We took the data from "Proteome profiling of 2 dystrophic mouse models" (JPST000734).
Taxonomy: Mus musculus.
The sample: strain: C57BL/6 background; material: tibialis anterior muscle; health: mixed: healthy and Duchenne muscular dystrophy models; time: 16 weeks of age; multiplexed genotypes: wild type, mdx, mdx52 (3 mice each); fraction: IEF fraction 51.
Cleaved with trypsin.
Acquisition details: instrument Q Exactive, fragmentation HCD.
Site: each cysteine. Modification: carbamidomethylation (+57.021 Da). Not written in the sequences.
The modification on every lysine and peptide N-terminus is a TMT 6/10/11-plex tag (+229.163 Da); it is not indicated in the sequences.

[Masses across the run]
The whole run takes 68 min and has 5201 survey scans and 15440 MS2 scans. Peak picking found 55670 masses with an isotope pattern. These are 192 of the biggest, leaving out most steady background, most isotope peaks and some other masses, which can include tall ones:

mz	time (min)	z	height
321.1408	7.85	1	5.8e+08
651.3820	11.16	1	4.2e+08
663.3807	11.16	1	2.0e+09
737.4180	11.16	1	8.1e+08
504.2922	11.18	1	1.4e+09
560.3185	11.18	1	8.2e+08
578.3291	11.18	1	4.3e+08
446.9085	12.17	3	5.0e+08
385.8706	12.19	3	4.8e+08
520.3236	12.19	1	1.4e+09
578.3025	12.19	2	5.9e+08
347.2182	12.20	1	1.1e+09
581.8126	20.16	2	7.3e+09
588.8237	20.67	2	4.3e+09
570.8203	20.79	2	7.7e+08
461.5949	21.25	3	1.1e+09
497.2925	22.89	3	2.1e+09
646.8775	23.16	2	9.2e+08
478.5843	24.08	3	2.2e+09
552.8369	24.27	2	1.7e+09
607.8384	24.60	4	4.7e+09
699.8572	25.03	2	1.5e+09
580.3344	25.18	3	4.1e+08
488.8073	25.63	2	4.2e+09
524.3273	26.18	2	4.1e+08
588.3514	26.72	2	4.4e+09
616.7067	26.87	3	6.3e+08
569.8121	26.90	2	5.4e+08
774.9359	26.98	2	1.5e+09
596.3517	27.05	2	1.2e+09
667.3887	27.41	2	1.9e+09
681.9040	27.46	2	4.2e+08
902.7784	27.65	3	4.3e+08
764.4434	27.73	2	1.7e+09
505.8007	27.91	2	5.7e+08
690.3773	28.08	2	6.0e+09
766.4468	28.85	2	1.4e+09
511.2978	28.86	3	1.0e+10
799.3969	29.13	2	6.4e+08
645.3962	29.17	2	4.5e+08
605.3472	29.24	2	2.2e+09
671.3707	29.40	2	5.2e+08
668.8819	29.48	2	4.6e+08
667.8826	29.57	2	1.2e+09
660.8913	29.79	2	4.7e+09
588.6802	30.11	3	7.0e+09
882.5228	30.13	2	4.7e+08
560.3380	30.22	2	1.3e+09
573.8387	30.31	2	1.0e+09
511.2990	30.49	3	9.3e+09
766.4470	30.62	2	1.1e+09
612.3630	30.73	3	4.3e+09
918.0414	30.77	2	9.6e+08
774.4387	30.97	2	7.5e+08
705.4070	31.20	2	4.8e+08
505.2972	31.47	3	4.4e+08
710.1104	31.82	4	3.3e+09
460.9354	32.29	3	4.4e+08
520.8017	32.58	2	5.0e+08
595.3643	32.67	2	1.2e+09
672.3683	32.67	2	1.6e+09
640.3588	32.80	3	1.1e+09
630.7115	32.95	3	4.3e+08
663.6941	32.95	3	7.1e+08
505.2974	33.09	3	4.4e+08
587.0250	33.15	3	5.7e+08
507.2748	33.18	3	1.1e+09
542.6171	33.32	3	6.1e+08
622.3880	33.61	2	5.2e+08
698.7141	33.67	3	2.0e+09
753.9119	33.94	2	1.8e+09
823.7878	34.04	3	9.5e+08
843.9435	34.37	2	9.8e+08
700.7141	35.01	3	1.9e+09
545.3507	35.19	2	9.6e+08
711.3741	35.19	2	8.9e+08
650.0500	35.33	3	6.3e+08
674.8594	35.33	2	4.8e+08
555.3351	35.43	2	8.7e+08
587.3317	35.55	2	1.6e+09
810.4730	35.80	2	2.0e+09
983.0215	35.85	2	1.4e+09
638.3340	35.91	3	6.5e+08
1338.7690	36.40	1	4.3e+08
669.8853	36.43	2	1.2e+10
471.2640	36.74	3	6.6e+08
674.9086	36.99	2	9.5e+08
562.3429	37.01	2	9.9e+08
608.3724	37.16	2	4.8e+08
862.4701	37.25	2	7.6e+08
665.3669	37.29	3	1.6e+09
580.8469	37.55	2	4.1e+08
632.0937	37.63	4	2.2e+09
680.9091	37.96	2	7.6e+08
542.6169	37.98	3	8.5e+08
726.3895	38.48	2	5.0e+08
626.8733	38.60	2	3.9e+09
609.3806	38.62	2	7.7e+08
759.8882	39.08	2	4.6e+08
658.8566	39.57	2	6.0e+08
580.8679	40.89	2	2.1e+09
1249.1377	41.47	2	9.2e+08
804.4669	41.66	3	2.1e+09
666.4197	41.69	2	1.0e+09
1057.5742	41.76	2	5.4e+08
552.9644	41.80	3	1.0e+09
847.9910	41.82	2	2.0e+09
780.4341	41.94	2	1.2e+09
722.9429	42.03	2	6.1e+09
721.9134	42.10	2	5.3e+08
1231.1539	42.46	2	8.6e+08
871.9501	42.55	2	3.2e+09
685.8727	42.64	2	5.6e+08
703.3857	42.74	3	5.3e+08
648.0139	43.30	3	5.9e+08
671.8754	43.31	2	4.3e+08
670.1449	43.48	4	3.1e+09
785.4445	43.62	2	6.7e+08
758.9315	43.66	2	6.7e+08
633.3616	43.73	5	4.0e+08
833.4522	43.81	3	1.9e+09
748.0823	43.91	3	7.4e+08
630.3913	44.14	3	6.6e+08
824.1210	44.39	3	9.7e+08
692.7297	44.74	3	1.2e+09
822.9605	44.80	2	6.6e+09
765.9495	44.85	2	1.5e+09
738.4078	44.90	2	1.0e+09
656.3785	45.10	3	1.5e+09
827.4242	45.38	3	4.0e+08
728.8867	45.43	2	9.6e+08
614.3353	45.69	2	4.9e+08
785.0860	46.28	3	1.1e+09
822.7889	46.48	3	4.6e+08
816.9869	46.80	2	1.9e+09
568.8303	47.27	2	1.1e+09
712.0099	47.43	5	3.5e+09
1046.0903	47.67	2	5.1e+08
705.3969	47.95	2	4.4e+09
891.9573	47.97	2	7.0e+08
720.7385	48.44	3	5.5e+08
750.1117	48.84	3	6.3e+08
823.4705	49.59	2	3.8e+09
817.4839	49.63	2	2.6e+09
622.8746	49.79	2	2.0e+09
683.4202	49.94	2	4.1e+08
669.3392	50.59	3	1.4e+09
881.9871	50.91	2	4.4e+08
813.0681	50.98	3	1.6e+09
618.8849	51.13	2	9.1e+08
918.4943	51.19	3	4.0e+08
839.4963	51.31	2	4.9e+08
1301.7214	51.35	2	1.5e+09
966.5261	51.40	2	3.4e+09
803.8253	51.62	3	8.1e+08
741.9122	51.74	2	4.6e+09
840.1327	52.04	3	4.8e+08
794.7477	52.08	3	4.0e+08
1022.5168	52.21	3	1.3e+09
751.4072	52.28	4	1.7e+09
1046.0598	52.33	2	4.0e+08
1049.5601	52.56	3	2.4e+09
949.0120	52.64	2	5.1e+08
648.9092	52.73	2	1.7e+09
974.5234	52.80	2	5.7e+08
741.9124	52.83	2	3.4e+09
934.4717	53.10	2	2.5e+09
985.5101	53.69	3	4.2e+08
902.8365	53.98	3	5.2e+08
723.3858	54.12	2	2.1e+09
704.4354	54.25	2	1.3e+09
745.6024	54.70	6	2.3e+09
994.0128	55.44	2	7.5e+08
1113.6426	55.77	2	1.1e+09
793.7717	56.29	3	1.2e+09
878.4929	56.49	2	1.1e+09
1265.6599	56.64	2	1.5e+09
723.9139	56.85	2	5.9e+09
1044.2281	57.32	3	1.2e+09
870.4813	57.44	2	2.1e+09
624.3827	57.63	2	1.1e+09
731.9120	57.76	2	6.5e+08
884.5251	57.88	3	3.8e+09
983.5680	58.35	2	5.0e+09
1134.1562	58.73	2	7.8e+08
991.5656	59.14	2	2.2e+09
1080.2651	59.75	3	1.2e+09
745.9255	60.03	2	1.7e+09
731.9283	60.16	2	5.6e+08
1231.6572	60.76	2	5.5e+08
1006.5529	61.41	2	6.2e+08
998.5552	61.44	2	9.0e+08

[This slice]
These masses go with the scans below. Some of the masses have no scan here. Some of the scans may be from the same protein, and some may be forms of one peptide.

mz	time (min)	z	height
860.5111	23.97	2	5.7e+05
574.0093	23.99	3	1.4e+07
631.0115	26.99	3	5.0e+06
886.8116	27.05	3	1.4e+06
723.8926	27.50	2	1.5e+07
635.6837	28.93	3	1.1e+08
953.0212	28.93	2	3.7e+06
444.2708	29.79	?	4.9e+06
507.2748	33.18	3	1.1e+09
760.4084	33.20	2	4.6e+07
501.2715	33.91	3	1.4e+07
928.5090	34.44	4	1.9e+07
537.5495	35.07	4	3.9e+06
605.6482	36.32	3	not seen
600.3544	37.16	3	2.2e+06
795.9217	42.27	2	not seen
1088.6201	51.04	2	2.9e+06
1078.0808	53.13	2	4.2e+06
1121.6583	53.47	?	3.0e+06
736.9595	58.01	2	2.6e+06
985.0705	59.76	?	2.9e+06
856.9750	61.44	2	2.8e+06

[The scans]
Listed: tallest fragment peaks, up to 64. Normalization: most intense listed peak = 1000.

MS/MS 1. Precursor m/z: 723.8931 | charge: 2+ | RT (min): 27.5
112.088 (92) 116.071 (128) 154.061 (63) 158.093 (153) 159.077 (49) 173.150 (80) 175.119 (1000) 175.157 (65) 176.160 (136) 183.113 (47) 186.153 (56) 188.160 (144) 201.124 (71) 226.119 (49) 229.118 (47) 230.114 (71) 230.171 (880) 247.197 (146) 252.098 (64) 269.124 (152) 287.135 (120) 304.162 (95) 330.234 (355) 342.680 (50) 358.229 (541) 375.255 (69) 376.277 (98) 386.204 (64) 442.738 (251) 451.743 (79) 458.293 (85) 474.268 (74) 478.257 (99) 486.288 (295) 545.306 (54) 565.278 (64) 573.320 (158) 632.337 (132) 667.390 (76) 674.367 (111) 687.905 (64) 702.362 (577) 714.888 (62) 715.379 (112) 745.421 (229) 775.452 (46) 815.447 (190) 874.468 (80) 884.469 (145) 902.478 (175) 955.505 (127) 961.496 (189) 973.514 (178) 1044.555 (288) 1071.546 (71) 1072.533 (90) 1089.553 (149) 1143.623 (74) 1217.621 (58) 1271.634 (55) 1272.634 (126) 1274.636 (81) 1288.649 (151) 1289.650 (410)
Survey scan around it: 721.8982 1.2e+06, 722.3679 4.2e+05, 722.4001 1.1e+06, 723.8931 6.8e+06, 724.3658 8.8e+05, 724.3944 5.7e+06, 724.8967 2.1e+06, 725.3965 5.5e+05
Best match: QQSEISAAVER [99%]
Peak labels: 112.088 immonium R-NH3 | 158.093 y1-NH3 | 159.077 internal SA | 175.119 y1 | 183.113 internal IS-H2O | 201.124 internal IS | 229.118 internal VE | 230.114 internal SAA | 230.171 whole tag | 287.135 y2-NH3 | 304.162 y2 | 330.234 a1 | 358.229 b1 | 386.204 y3-NH3 | 458.293 a2 | 474.268 y4 | 486.288 b2 | 545.306 y5 | 573.320 b3 | 632.337 y6 | 674.367 a4 | 702.362 b4 | 714.888 prec-H2O++ | 715.379 prec-NH3++ | 745.421 y7 | 815.447 b5 | 874.468 y8 | 884.469 b6-H2O | 902.478 b6 | 955.505 b7-H2O | 961.496 y9 | 973.514 b7 | 1044.555 b8 | 1071.546 y10-H2O | 1072.533 y10-NH3 | 1089.553 y10 | 1143.623 b9

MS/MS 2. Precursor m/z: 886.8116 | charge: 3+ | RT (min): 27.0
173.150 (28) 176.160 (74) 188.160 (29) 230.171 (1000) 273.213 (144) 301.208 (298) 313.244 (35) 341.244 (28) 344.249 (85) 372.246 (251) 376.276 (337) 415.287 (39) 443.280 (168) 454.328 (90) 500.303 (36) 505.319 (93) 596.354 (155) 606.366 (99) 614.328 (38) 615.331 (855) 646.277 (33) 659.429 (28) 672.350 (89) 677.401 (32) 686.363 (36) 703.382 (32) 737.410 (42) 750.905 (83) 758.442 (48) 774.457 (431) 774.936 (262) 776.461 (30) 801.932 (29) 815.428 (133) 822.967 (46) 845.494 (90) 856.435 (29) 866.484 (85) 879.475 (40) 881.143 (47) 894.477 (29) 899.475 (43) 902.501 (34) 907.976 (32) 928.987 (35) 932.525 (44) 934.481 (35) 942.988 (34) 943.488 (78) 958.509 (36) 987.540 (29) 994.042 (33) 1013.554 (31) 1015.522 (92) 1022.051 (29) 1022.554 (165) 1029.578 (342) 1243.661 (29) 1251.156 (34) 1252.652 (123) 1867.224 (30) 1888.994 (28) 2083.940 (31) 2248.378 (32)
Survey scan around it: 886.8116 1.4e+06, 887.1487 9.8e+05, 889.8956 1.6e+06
Best match: AAAGDGPSASEKEPSAPATEK [99%]
Peak labels: 230.171 whole tag | 273.213 a1 | 301.208 b1 | 344.249 a2 | 372.246 b2 | 376.276 y1 | 415.287 a3 | 443.280 b3 | 500.303 b4 | 505.319 y2 | 606.366 y3 | 615.331 b5 | 672.350 b6 | 677.401 y4 | 703.382 internal SEKE | 750.905 b12++ | 758.442 y10++ | 774.457 y5 | 815.428 b13++ | 822.967 y11++ | 845.494 y6 | 856.435 b8 | 866.484 y12++ | 881.143 prec-NH3+++ | 932.525 y7 | 934.481 b16-NH3++ | 942.988 b16++ | 994.042 y15++ | 1013.554 y16-H2O++ | 1022.554 y16++ | 1029.578 y8

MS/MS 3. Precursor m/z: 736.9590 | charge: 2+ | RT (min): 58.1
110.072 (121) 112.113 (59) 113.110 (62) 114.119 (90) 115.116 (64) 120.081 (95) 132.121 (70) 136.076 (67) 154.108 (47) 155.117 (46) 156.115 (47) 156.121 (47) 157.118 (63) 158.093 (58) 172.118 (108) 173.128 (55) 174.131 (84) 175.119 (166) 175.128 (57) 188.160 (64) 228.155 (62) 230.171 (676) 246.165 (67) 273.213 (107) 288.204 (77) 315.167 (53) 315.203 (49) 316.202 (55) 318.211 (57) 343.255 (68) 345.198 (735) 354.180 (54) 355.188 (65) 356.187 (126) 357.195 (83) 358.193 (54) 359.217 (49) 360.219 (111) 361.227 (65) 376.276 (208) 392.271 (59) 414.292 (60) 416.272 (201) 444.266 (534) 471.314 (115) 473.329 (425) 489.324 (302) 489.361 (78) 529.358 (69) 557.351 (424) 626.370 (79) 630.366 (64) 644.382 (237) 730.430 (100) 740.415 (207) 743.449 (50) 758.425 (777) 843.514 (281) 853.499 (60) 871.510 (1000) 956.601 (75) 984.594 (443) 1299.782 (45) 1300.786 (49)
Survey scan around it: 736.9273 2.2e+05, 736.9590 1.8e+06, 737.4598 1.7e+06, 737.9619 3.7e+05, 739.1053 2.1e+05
Best match: DVLSNLIP[Oxidation]K [90%]
Peak labels: 230.171 whole tag | 315.167 internal LSN | 345.198 b1 | 376.276 y1 | 416.272 a2 | 444.266 b2 | 471.314 y2-H2O | 489.324 y2 | 529.358 a3 | 557.351 b3 | 626.370 b4-H2O | 644.382 b4 | 730.430 a5 | 740.415 b5-H2O | 758.425 b5 | 843.514 a6 | 853.499 b6-H2O | 871.510 b6 | 956.601 a7 | 984.594 b7

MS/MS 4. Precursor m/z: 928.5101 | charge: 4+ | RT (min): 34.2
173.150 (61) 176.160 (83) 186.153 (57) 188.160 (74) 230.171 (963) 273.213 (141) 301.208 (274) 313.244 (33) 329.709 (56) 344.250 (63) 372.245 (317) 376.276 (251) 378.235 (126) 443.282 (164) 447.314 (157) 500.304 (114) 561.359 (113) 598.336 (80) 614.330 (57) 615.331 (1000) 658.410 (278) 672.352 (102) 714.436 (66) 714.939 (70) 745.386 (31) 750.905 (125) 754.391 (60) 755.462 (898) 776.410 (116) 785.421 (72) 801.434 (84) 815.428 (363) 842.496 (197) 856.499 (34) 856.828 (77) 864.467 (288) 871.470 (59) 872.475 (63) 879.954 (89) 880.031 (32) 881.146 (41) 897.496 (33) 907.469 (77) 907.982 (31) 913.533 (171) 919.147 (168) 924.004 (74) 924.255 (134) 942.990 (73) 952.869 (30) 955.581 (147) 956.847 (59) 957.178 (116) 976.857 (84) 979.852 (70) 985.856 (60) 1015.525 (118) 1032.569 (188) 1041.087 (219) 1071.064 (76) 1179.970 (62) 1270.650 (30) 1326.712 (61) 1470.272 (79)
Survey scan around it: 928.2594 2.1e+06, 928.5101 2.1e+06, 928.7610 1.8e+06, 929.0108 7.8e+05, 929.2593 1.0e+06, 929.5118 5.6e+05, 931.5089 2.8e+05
Best match: AAAGDGPSASEKEPSAPATEKDLSPPNAK isolated at M+1 [99%]
Peak labels: 230.171 whole tag | 273.213 a1 | 301.208 b1 | 329.709 y4++ | 344.250 a2 | 372.245 b2 | 376.276 y1 | 378.235 y5++ | 443.282 b3 | 447.314 y2 | 500.304 b4 | 561.359 y3 | 615.331 b5 | 658.410 y4 | 672.352 b6 | 714.436 y9++ | 714.939 y9++ isotope | 750.905 b12++ | 755.462 y5 | 815.428 b13++ | 842.496 y6 | 856.499 y18+++ | 856.828 y18+++ isotope | 871.470 internal PATEKD | 872.475 internal PATEKD isotope | 907.469 b15++ | 913.533 y13++ | 919.147 b22+++ | 924.004 prec-NH3++++ | 924.255 prec-NH3++++ isotope | 942.990 b16++ | 955.581 y7 | 956.847 b23+++ | 957.178 b23+++ isotope | 985.856 b24+++ | 1032.569 y24+++ | 1041.087 y16++

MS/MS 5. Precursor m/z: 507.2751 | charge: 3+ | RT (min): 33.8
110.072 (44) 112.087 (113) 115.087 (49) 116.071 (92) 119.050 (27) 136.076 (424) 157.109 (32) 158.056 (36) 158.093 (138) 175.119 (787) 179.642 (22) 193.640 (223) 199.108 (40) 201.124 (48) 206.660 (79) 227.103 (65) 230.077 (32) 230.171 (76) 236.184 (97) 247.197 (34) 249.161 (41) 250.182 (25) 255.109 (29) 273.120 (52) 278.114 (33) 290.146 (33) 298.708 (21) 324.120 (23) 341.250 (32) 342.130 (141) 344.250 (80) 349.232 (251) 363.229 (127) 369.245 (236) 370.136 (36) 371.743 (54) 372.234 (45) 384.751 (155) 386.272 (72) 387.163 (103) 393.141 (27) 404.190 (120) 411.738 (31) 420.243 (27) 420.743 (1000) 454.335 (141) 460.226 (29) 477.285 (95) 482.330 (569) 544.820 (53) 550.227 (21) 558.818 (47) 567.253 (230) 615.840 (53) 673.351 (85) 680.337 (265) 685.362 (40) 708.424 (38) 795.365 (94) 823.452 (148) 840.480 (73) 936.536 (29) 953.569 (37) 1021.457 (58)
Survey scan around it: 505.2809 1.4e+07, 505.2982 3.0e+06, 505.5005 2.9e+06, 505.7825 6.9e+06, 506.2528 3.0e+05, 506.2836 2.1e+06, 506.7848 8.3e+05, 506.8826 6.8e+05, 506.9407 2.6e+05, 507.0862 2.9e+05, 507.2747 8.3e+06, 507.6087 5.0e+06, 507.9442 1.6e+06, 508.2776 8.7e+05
Best match: RLPEDLYNDR [99%]
Peak labels: 112.087 immonium R-NH3 | 136.076 immonium Y | 157.109 y1-H2O | 158.093 y1-NH3 | 175.119 y1 | 193.640 b1++ | 199.108 internal PE-CO | 227.103 internal PE | 230.077 internal ND | 230.171 whole tag | 250.182 b2++ | 273.120 y2-NH3 | 278.114 internal YN | 290.146 y2 | 298.708 b3++ | 324.120 internal PED-H2O | 342.130 internal PED | 363.229 b4++ | 386.272 b1 | 387.163 y3-NH3 | 393.141 internal YND | 404.190 y3 | 411.738 b5-H2O++ | 420.743 b5++ | 477.285 b6++ | 482.330 b2-NH3 | 550.227 y4-NH3 | 558.818 b7++ | 567.253 y4 | 615.840 b8++ | 673.351 b9++ | 680.337 y5 | 708.424 b4-NH3 | 795.365 y6 | 823.452 b5-NH3 | 840.480 b5 | 936.536 b6-NH3 | 953.569 b6 | 1021.457 y8

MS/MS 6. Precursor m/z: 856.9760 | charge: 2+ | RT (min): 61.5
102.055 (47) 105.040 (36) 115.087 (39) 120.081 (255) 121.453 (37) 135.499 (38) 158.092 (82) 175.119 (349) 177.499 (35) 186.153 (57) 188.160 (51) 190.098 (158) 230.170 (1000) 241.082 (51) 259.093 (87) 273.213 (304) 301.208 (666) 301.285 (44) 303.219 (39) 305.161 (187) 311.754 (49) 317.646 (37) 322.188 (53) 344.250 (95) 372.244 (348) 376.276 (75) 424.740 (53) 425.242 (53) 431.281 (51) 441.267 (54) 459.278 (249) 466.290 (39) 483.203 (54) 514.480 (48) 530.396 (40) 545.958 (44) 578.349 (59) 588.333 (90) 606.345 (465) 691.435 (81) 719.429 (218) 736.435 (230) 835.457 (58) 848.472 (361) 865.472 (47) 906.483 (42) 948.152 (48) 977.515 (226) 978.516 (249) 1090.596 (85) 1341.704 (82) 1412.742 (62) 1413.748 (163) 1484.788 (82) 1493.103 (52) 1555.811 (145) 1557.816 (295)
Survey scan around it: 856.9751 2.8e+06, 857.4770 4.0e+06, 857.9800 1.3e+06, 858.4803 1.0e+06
Best match: AASFIEELTSIFR [99%]
Peak labels: 102.055 immonium E | 120.081 immonium F | 158.092 y1-NH3 | 175.119 y1 | 230.170 whole tag | 241.082 internal EE-H2O | 259.093 internal EE | 273.213 a1 | 301.208 b1 | 305.161 y2-NH3 | 322.188 y2 | 344.250 a2 | 372.244 b2 | 431.281 a3 | 441.267 b3-H2O | 459.278 b3 | 578.349 a4 | 588.333 b4-H2O | 606.345 b4 | 691.435 a5 | 719.429 b5 | 736.435 y6 | 848.472 b6 | 865.472 y7 | 977.515 b7 | 978.516 b7 isotope | 1090.596 b8 | 1341.704 y11 | 1412.742 y12

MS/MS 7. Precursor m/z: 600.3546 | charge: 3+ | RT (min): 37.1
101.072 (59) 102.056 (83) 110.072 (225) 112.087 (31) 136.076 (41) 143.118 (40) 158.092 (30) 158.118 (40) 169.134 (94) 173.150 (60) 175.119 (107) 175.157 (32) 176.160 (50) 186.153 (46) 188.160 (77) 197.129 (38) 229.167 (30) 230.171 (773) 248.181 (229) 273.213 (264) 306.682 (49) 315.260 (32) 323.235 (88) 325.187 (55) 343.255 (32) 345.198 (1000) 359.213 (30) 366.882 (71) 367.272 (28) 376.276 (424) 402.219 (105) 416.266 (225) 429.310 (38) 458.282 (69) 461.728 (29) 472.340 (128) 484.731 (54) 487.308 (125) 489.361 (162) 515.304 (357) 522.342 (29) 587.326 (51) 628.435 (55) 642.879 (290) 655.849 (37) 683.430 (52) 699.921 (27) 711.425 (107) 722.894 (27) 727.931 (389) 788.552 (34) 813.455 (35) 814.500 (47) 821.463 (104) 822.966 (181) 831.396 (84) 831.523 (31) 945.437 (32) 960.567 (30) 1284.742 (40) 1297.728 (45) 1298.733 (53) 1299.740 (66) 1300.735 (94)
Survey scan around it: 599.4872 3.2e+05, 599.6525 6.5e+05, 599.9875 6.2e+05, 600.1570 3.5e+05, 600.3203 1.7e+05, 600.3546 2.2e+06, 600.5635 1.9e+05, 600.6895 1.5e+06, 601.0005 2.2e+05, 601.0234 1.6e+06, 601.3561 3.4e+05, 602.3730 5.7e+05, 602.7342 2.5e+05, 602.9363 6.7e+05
Best match: N[Deamidated]GLPVQEGERLK [99%]
Peak labels: 101.072 immonium Q | 102.056 immonium E | 112.087 immonium R-NH3 | 169.134 internal PV-CO | 197.129 internal PV | 230.171 whole tag | 323.235 y3++ | 325.187 internal PVQ | 345.198 b1 | 376.276 y1 | 402.219 b2 | 416.266 y5++ | 487.308 a3 | 489.361 y2 | 515.304 b3 | 628.435 y3-NH3 | 642.879 y9++ | 655.849 b10++ | 683.430 a5 | 711.425 b5 | 727.931 y11++ | 814.500 y5-NH3 | 831.523 y5 | 960.567 y6 | 1284.742 y9

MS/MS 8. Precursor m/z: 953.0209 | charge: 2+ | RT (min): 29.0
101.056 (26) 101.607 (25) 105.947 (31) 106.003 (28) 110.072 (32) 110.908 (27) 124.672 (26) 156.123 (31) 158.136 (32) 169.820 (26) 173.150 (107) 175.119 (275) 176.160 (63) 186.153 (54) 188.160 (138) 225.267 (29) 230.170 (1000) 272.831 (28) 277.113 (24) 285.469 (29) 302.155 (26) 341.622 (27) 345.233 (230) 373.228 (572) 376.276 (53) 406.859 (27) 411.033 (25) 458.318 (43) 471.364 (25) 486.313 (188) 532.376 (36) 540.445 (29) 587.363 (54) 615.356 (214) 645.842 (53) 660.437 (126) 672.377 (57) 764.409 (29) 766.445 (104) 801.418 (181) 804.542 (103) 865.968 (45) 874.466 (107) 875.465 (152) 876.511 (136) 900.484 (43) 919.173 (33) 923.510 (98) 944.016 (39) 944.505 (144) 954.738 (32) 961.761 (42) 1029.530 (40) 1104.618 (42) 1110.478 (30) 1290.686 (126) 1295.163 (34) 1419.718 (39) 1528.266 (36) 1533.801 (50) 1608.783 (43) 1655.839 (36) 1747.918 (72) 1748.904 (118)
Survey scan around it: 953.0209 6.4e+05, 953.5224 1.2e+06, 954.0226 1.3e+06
Best match: E[Methyl]LEGEVESEQKR [90%]
Peak labels: 175.119 y1 | 230.170 whole tag | 345.233 a1 | 373.228 b1 | 458.318 a2 | 486.313 b2 | 532.376 y2 | 587.363 a3 | 615.356 b3 | 645.842 y9++ | 660.437 y3 | 672.377 b4 | 801.418 b5 | 865.968 b11++ | 876.511 y5 | 900.484 b6 | 944.016 prec-H2O++ | 944.505 prec-NH3++ | 1029.530 b7 | 1104.618 y7 | 1290.686 y9 | 1419.718 y10

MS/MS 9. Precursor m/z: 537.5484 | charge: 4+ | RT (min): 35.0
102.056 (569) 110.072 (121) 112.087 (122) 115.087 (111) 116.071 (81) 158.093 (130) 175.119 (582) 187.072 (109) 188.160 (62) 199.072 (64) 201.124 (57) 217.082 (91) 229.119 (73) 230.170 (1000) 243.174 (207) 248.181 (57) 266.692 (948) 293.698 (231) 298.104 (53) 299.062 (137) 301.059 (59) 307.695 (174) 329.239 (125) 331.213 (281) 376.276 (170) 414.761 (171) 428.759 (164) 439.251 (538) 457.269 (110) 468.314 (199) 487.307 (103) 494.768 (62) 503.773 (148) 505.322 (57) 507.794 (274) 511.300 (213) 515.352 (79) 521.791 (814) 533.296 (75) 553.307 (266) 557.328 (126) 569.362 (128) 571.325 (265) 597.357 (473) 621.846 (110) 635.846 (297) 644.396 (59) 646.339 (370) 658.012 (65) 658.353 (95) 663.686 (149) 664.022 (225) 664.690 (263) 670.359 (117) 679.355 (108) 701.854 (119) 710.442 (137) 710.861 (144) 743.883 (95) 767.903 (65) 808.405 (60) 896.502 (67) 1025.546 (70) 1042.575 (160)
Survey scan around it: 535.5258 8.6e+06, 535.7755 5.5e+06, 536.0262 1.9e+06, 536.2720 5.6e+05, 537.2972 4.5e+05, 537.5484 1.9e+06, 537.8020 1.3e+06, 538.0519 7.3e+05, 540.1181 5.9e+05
Best match: VRELEGEVESEQ[Deamidated]KR [99%]
Peak labels: 102.056 immonium E | 112.087 immonium R-NH3 | 158.093 y1-NH3 | 175.119 y1 | 187.072 internal EG | 199.072 internal ES-H2O | 201.124 internal EV-CO | 217.082 internal ES | 229.119 internal EV | 230.170 whole tag | 243.174 b2++ | 266.692 y2++ | 307.695 b3++ | 329.239 b1 | 331.213 y3++ | 428.759 b5++ | 439.251 y5++ | 457.269 b6++ | 468.314 b2-NH3 | 487.307 internal Q[Deamidated]K | 494.768 y6-H2O++ | 503.773 y6++ | 515.352 y2-NH3 | 521.791 b7++ | 533.296 prec-NH3++++ | 553.307 y7++ | 571.325 b8++ | 597.357 b3-NH3 | 635.846 b9++ | 644.396 y3-NH3 | 646.339 y9++ | 658.353 b13+++ | 670.359 b10-H2O++ | 701.854 y10-H2O++ | 710.442 b4-NH3 | 710.861 y10++ | 743.883 b11++ | 808.405 b12++ | 896.502 b6-NH3 | 1025.546 b7-NH3 | 1042.575 b7

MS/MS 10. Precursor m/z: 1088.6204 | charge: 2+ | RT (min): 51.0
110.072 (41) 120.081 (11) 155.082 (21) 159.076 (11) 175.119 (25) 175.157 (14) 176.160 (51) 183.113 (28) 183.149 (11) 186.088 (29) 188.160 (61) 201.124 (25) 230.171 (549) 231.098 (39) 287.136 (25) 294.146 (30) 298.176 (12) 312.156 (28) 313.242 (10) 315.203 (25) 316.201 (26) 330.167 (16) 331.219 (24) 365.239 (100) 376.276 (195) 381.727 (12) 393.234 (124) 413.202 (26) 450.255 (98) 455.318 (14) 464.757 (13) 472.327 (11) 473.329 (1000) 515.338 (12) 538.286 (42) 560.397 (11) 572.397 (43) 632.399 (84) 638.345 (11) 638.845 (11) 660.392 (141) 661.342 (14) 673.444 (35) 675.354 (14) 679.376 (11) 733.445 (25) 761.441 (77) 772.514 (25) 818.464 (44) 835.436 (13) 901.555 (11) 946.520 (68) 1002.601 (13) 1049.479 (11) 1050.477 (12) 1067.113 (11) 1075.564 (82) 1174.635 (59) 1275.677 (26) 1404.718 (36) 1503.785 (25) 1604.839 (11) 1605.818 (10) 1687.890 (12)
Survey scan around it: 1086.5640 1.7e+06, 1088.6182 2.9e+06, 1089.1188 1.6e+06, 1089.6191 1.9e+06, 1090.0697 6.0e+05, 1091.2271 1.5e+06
Best match: YGPLTGQEVTEVTVPK [99%]
Peak labels: 155.082 internal GP | 159.076 internal TG | 183.113 internal VT-H2O | 186.088 internal GQ | 201.124 internal VT | 230.171 whole tag | 231.098 internal TE | 287.136 internal TGQ | 298.176 internal TVP | 312.156 internal EVT-H2O | 330.167 internal EVT | 365.239 a1 | 376.276 y1 | 393.234 b1 | 450.255 b2 | 455.318 y2-H2O | 473.329 y2 | 572.397 y3 | 632.399 a4 | 660.392 b4 | 673.444 y4 | 733.445 a5 | 761.441 b5 | 772.514 y5 | 818.464 b6 | 901.555 y6 | 946.520 b7 | 1002.601 y7 | 1075.564 b8 | 1174.635 b9 | 1275.677 b10 | 1404.718 b11 | 1503.785 b12 | 1604.839 b13

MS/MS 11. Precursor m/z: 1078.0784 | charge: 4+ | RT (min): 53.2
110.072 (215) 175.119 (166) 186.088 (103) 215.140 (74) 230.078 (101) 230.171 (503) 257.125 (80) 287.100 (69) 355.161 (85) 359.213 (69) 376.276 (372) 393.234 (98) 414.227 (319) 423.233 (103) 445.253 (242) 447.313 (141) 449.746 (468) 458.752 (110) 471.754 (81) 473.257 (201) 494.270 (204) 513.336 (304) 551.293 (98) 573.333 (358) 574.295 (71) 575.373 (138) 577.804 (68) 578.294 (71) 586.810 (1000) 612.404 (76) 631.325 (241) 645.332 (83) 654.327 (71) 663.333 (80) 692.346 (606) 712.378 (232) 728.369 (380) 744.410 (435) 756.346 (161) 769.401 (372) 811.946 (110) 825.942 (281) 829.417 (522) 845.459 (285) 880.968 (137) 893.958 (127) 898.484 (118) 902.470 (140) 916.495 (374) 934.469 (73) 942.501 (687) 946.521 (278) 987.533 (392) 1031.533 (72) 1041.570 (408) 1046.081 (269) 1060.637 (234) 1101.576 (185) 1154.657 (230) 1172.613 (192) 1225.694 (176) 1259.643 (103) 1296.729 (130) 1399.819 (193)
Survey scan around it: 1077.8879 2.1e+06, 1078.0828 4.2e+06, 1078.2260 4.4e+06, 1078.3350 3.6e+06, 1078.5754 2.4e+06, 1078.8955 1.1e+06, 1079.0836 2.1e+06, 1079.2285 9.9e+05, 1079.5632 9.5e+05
Best match: QDSKLDYDNIPTVVFSHPPIGTVGLTEDEAVHK [90%]
Peak labels: 110.072 immonium H | 230.171 whole tag | 376.276 y1 | 473.257 b2 | 513.336 y2 | 573.333 b6++ | 612.404 y3 | 712.378 b8++ | 769.401 b9++ | 825.942 b10++ | 946.521 y16++

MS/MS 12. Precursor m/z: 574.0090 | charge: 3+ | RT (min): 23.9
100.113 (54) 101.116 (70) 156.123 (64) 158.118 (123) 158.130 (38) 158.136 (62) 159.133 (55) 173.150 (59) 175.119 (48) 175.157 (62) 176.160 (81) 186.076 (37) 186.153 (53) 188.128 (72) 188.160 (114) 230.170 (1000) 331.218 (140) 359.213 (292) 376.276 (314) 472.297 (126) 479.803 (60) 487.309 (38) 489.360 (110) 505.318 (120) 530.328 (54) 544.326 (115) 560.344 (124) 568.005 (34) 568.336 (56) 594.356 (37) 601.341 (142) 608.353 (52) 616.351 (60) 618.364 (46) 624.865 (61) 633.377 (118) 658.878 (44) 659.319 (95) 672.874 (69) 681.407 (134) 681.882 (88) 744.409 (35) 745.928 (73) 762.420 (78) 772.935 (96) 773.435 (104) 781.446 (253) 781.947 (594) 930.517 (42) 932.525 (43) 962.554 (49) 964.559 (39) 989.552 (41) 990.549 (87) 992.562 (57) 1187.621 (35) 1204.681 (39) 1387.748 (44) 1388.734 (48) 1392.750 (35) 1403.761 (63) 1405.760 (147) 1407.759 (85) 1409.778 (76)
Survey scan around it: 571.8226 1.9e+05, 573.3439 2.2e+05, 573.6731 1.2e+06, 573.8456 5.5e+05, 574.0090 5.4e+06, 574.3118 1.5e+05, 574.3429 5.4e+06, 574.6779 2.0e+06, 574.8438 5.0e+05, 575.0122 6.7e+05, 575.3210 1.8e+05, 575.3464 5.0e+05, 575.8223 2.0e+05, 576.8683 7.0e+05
Best match: ELEKEQEK [99%]
Peak labels: 230.170 whole tag | 331.218 a1 | 359.213 b1 | 376.276 y1 | 472.297 b2 | 479.803 b4++ | 487.309 y2-H2O | 505.318 y2 | 544.326 b5++ | 560.344 y5++ | 568.005 prec-H2O+++ | 568.336 prec-NH3+++ | 601.341 b3 | 608.353 b6++ | 616.351 y3-NH3 | 624.865 y6++ | 633.377 y3 | 672.874 b7++ | 681.407 y7++ | 744.409 y4-H2O | 762.420 y4

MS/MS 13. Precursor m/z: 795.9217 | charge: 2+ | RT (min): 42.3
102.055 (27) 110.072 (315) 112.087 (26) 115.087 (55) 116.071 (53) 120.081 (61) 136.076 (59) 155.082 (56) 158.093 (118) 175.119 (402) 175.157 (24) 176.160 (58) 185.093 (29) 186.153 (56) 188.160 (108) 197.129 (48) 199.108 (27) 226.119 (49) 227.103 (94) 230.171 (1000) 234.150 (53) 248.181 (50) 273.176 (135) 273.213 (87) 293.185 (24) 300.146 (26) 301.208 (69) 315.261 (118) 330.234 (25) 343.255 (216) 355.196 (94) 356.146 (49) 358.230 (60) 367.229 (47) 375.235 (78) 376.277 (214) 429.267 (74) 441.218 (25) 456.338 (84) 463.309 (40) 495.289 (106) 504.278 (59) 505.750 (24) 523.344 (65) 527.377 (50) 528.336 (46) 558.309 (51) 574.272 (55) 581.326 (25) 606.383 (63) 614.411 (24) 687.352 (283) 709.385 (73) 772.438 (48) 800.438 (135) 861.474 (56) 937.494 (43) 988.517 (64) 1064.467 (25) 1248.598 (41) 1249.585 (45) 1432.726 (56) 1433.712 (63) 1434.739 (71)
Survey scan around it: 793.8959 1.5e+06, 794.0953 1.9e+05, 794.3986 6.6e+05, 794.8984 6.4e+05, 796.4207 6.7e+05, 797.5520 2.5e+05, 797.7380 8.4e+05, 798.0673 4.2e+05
Best match: LLASSCPEELSR [99%]
Peak labels: 102.055 immonium E | 112.087 immonium R-NH3 | 158.093 y1-NH3 | 175.119 y1 | 230.171 whole tag | 315.261 a1 | 343.255 b1 | 356.146 internal PEE | 375.235 y3 | 456.338 b2 | 504.278 y4 | 527.377 b3 | 614.411 b4 | 861.474 b6 | 1064.467 y9 | 1248.598 y11

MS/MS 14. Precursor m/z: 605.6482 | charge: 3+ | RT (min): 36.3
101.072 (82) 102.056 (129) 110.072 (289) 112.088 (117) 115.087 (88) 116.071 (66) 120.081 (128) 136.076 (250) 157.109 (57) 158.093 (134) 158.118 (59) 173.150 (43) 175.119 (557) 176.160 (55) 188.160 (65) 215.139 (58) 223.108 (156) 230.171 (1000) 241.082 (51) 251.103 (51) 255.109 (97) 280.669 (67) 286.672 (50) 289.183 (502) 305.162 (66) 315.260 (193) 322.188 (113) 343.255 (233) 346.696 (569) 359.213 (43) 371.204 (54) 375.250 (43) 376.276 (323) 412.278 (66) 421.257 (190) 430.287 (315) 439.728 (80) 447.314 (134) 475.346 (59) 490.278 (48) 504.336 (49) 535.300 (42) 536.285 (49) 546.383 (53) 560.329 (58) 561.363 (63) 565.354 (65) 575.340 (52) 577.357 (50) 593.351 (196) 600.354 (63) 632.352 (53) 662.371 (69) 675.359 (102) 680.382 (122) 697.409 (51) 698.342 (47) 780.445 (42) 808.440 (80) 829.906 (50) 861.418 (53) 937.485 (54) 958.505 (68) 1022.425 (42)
Best match: ISYSQEADDRVFR [99%]
Peak labels: 101.072 immonium Q | 102.056 immonium E | 112.088 immonium R-NH3 | 120.081 immonium F | 136.076 immonium Y | 157.109 y1-H2O | 158.093 y1-NH3 | 175.119 y1 | 223.108 internal SY-CO | 230.171 whole tag | 251.103 internal SY | 280.669 y4-NH3++ | 289.183 y4++ | 305.162 y2-NH3 | 315.260 a1 | 322.188 y2 | 343.255 b1 | 346.696 y5++ | 371.204 internal DRV | 412.278 b2-H2O | 421.257 y3 | 430.287 b2 | 439.728 y7++ | 560.329 y4-NH3 | 565.354 a3 | 575.340 b3-H2O | 577.357 y4 | 593.351 b3 | 662.371 b4-H2O | 675.359 y5-NH3 | 680.382 b4 | 780.445 a5 | 808.440 b5 | 861.418 y7-NH3 | 937.485 b6

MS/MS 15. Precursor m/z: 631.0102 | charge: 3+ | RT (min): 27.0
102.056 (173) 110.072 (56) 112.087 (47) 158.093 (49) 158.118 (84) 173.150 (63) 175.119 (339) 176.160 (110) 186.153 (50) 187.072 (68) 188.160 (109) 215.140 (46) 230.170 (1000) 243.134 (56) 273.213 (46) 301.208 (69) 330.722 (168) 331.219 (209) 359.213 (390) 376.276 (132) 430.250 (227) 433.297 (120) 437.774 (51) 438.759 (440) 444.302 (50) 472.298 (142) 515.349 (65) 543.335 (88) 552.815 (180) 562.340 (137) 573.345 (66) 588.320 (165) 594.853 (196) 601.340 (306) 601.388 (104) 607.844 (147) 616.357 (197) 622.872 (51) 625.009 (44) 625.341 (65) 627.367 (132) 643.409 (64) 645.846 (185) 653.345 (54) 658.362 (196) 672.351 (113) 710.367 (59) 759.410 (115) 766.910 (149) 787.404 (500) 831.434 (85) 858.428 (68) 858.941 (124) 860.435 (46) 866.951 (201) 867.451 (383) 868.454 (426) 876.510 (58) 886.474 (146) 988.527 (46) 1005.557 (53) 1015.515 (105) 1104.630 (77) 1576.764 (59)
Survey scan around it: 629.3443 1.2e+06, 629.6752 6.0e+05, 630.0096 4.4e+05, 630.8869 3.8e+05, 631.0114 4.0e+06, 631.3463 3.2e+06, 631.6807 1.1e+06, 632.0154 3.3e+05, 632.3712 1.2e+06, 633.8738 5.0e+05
Compared with scan 8, the neutral mass is about 14.02 Da lighter. The peaks in common include scan 8's y1, y5, y7 and y9++. Moved by the same mass: that scan's b1 to 359.213, b2 to 472.298, b3 to 601.340, b4 to 658.362, b5 to 787.404.
Best match: ELEGEVESEQKR [99%]
Peak labels: 102.056 immonium E | 112.087 immonium R-NH3 | 158.093 y1-NH3 | 175.119 y1 | 187.072 internal EG | 215.140 internal LE-CO | 230.170 whole tag | 243.134 internal LE | 330.722 y3++ | 331.219 a1 | 359.213 b1 | 430.250 y5-NH3++ | 438.759 y5++ | 444.302 a2 | 472.298 b2 | 515.349 y2-NH3 | 552.815 y7++ | 573.345 a3 | 601.340 b3 | 625.009 prec-H2O+++ | 625.341 prec-NH3+++ | 643.409 y3-NH3 | 645.846 y9++ | 658.362 b4 | 710.367 y10++ | 759.410 a5 | 766.910 y11++ | 787.404 b5 | 868.454 b6-H2O | 876.510 y5 | 886.474 b6 | 988.527 y6-NH3 | 1005.557 y6 | 1015.515 b7 | 1104.630 y7

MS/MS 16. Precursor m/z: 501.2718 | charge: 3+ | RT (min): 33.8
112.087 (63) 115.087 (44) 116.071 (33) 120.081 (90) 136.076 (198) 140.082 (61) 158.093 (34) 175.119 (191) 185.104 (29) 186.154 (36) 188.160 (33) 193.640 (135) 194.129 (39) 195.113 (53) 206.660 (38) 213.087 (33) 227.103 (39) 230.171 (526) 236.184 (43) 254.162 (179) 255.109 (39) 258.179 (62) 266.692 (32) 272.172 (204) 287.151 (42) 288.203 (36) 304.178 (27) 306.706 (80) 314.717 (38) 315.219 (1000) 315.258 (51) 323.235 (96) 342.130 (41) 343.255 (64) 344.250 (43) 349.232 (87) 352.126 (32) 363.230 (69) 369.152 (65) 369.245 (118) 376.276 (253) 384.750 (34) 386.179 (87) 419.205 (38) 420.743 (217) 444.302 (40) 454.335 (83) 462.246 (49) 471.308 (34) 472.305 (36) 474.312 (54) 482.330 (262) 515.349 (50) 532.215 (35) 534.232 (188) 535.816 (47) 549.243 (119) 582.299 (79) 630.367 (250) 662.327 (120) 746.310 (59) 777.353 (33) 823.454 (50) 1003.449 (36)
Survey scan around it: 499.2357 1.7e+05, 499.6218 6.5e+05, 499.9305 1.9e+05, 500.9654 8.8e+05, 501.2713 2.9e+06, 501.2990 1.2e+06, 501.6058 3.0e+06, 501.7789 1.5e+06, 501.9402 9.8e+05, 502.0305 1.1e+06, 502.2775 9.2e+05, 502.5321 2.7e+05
Compared with scan 5, this peptide measures about 18.01 Da lighter. Shared peaks include that scan's b1++, b4++, b5++ and y1. Moved by the same mass: that scan's y3 to 386.179, y4 to 549.243, y5 to 662.327, y6 to 777.353, y8 to 1003.449.
Best match: RLPEDLYND[Dehydrated]R [90%]
Peak labels: 112.087 immonium R-NH3 | 136.076 immonium Y | 158.093 y1-NH3 | 175.119 y1 | 193.640 b1++ | 230.171 whole tag | 255.109 y2-NH3 | 342.130 internal PED | 363.230 b4++ | 369.152 y3-NH3 | 386.179 y3 | 420.743 b5++ | 482.330 b2-NH3 | 532.215 y4-NH3 | 549.243 y4 | 662.327 y5 | 777.353 y6 | 823.454 b5-NH3 | 1003.449 y8

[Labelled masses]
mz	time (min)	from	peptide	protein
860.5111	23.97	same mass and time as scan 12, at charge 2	ELEKEQEK	Prrc2c
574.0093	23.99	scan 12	ELEKEQEK	Prrc2c
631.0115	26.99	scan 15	ELEGEVESEQKR	Myh2
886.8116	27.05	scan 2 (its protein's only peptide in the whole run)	AAAGDGPSASEKEPSAPATEK	Mylk2 (rests on one peptide)
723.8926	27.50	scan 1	QQSEISAAVER	Prrc2c
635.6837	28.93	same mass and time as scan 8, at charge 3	E[Methyl]LEGEVESEQKR	Myh2
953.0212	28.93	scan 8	E[Methyl]LEGEVESEQKR	Myh2
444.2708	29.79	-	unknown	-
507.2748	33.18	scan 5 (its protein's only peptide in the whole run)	RLPEDLYNDR	Uqcrb (rests on one peptide)
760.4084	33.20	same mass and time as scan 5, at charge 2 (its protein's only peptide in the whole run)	RLPEDLYNDR	Uqcrb (rests on one peptide)
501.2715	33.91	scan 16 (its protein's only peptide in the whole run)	RLPEDLYND[Dehydrated]R	Uqcrb (rests on one peptide)
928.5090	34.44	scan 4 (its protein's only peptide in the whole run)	AAAGDGPSASEKEPSAPATEKDLSPPNAK isolated at M+1	Mylk2 (rests on one peptide)
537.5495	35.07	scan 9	VRELEGEVESEQ[Deamidated]KR	Myh2
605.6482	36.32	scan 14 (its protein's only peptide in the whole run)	ISYSQEADDRVFR	Agps (rests on one peptide)
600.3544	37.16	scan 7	N[Deamidated]GLPVQEGERLK	Mybpc1
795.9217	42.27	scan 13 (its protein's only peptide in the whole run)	LLASSCPEELSR	Svep1 (rests on one peptide)
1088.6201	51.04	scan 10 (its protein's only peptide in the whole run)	YGPLTGQEVTEVTVPK	Tnn (rests on one peptide)
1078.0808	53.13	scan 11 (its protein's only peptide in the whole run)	QDSKLDYDNIPTVVFSHPPIGTVGLTEDEAVHK	Gsr (rests on one peptide)
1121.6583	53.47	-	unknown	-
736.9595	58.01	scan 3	DVLSNLIP[Oxidation]K	Cs
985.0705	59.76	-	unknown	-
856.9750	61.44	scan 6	AASFIEELTSIFR	Palld

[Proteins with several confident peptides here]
- Scans 1 and 12: 2 peptides of Protein PRRC2C (Prrc2c, Q3TLH4). These scans cover residues 452-462 and 525-532 of its 2846 residues.
- Scans 2 and 4: 2 peptides of Myosin light chain kinase 2, skeletal/cardiac muscle (Mylk2, Q8VCR8). These scans cover residues 23-51 of its 613 residues.
- Scans 8, 9 and 15: 2 peptides of Myosin-2 (Myh2, G3UW82). These scans cover residues 1826-1839 of its 1942 residues.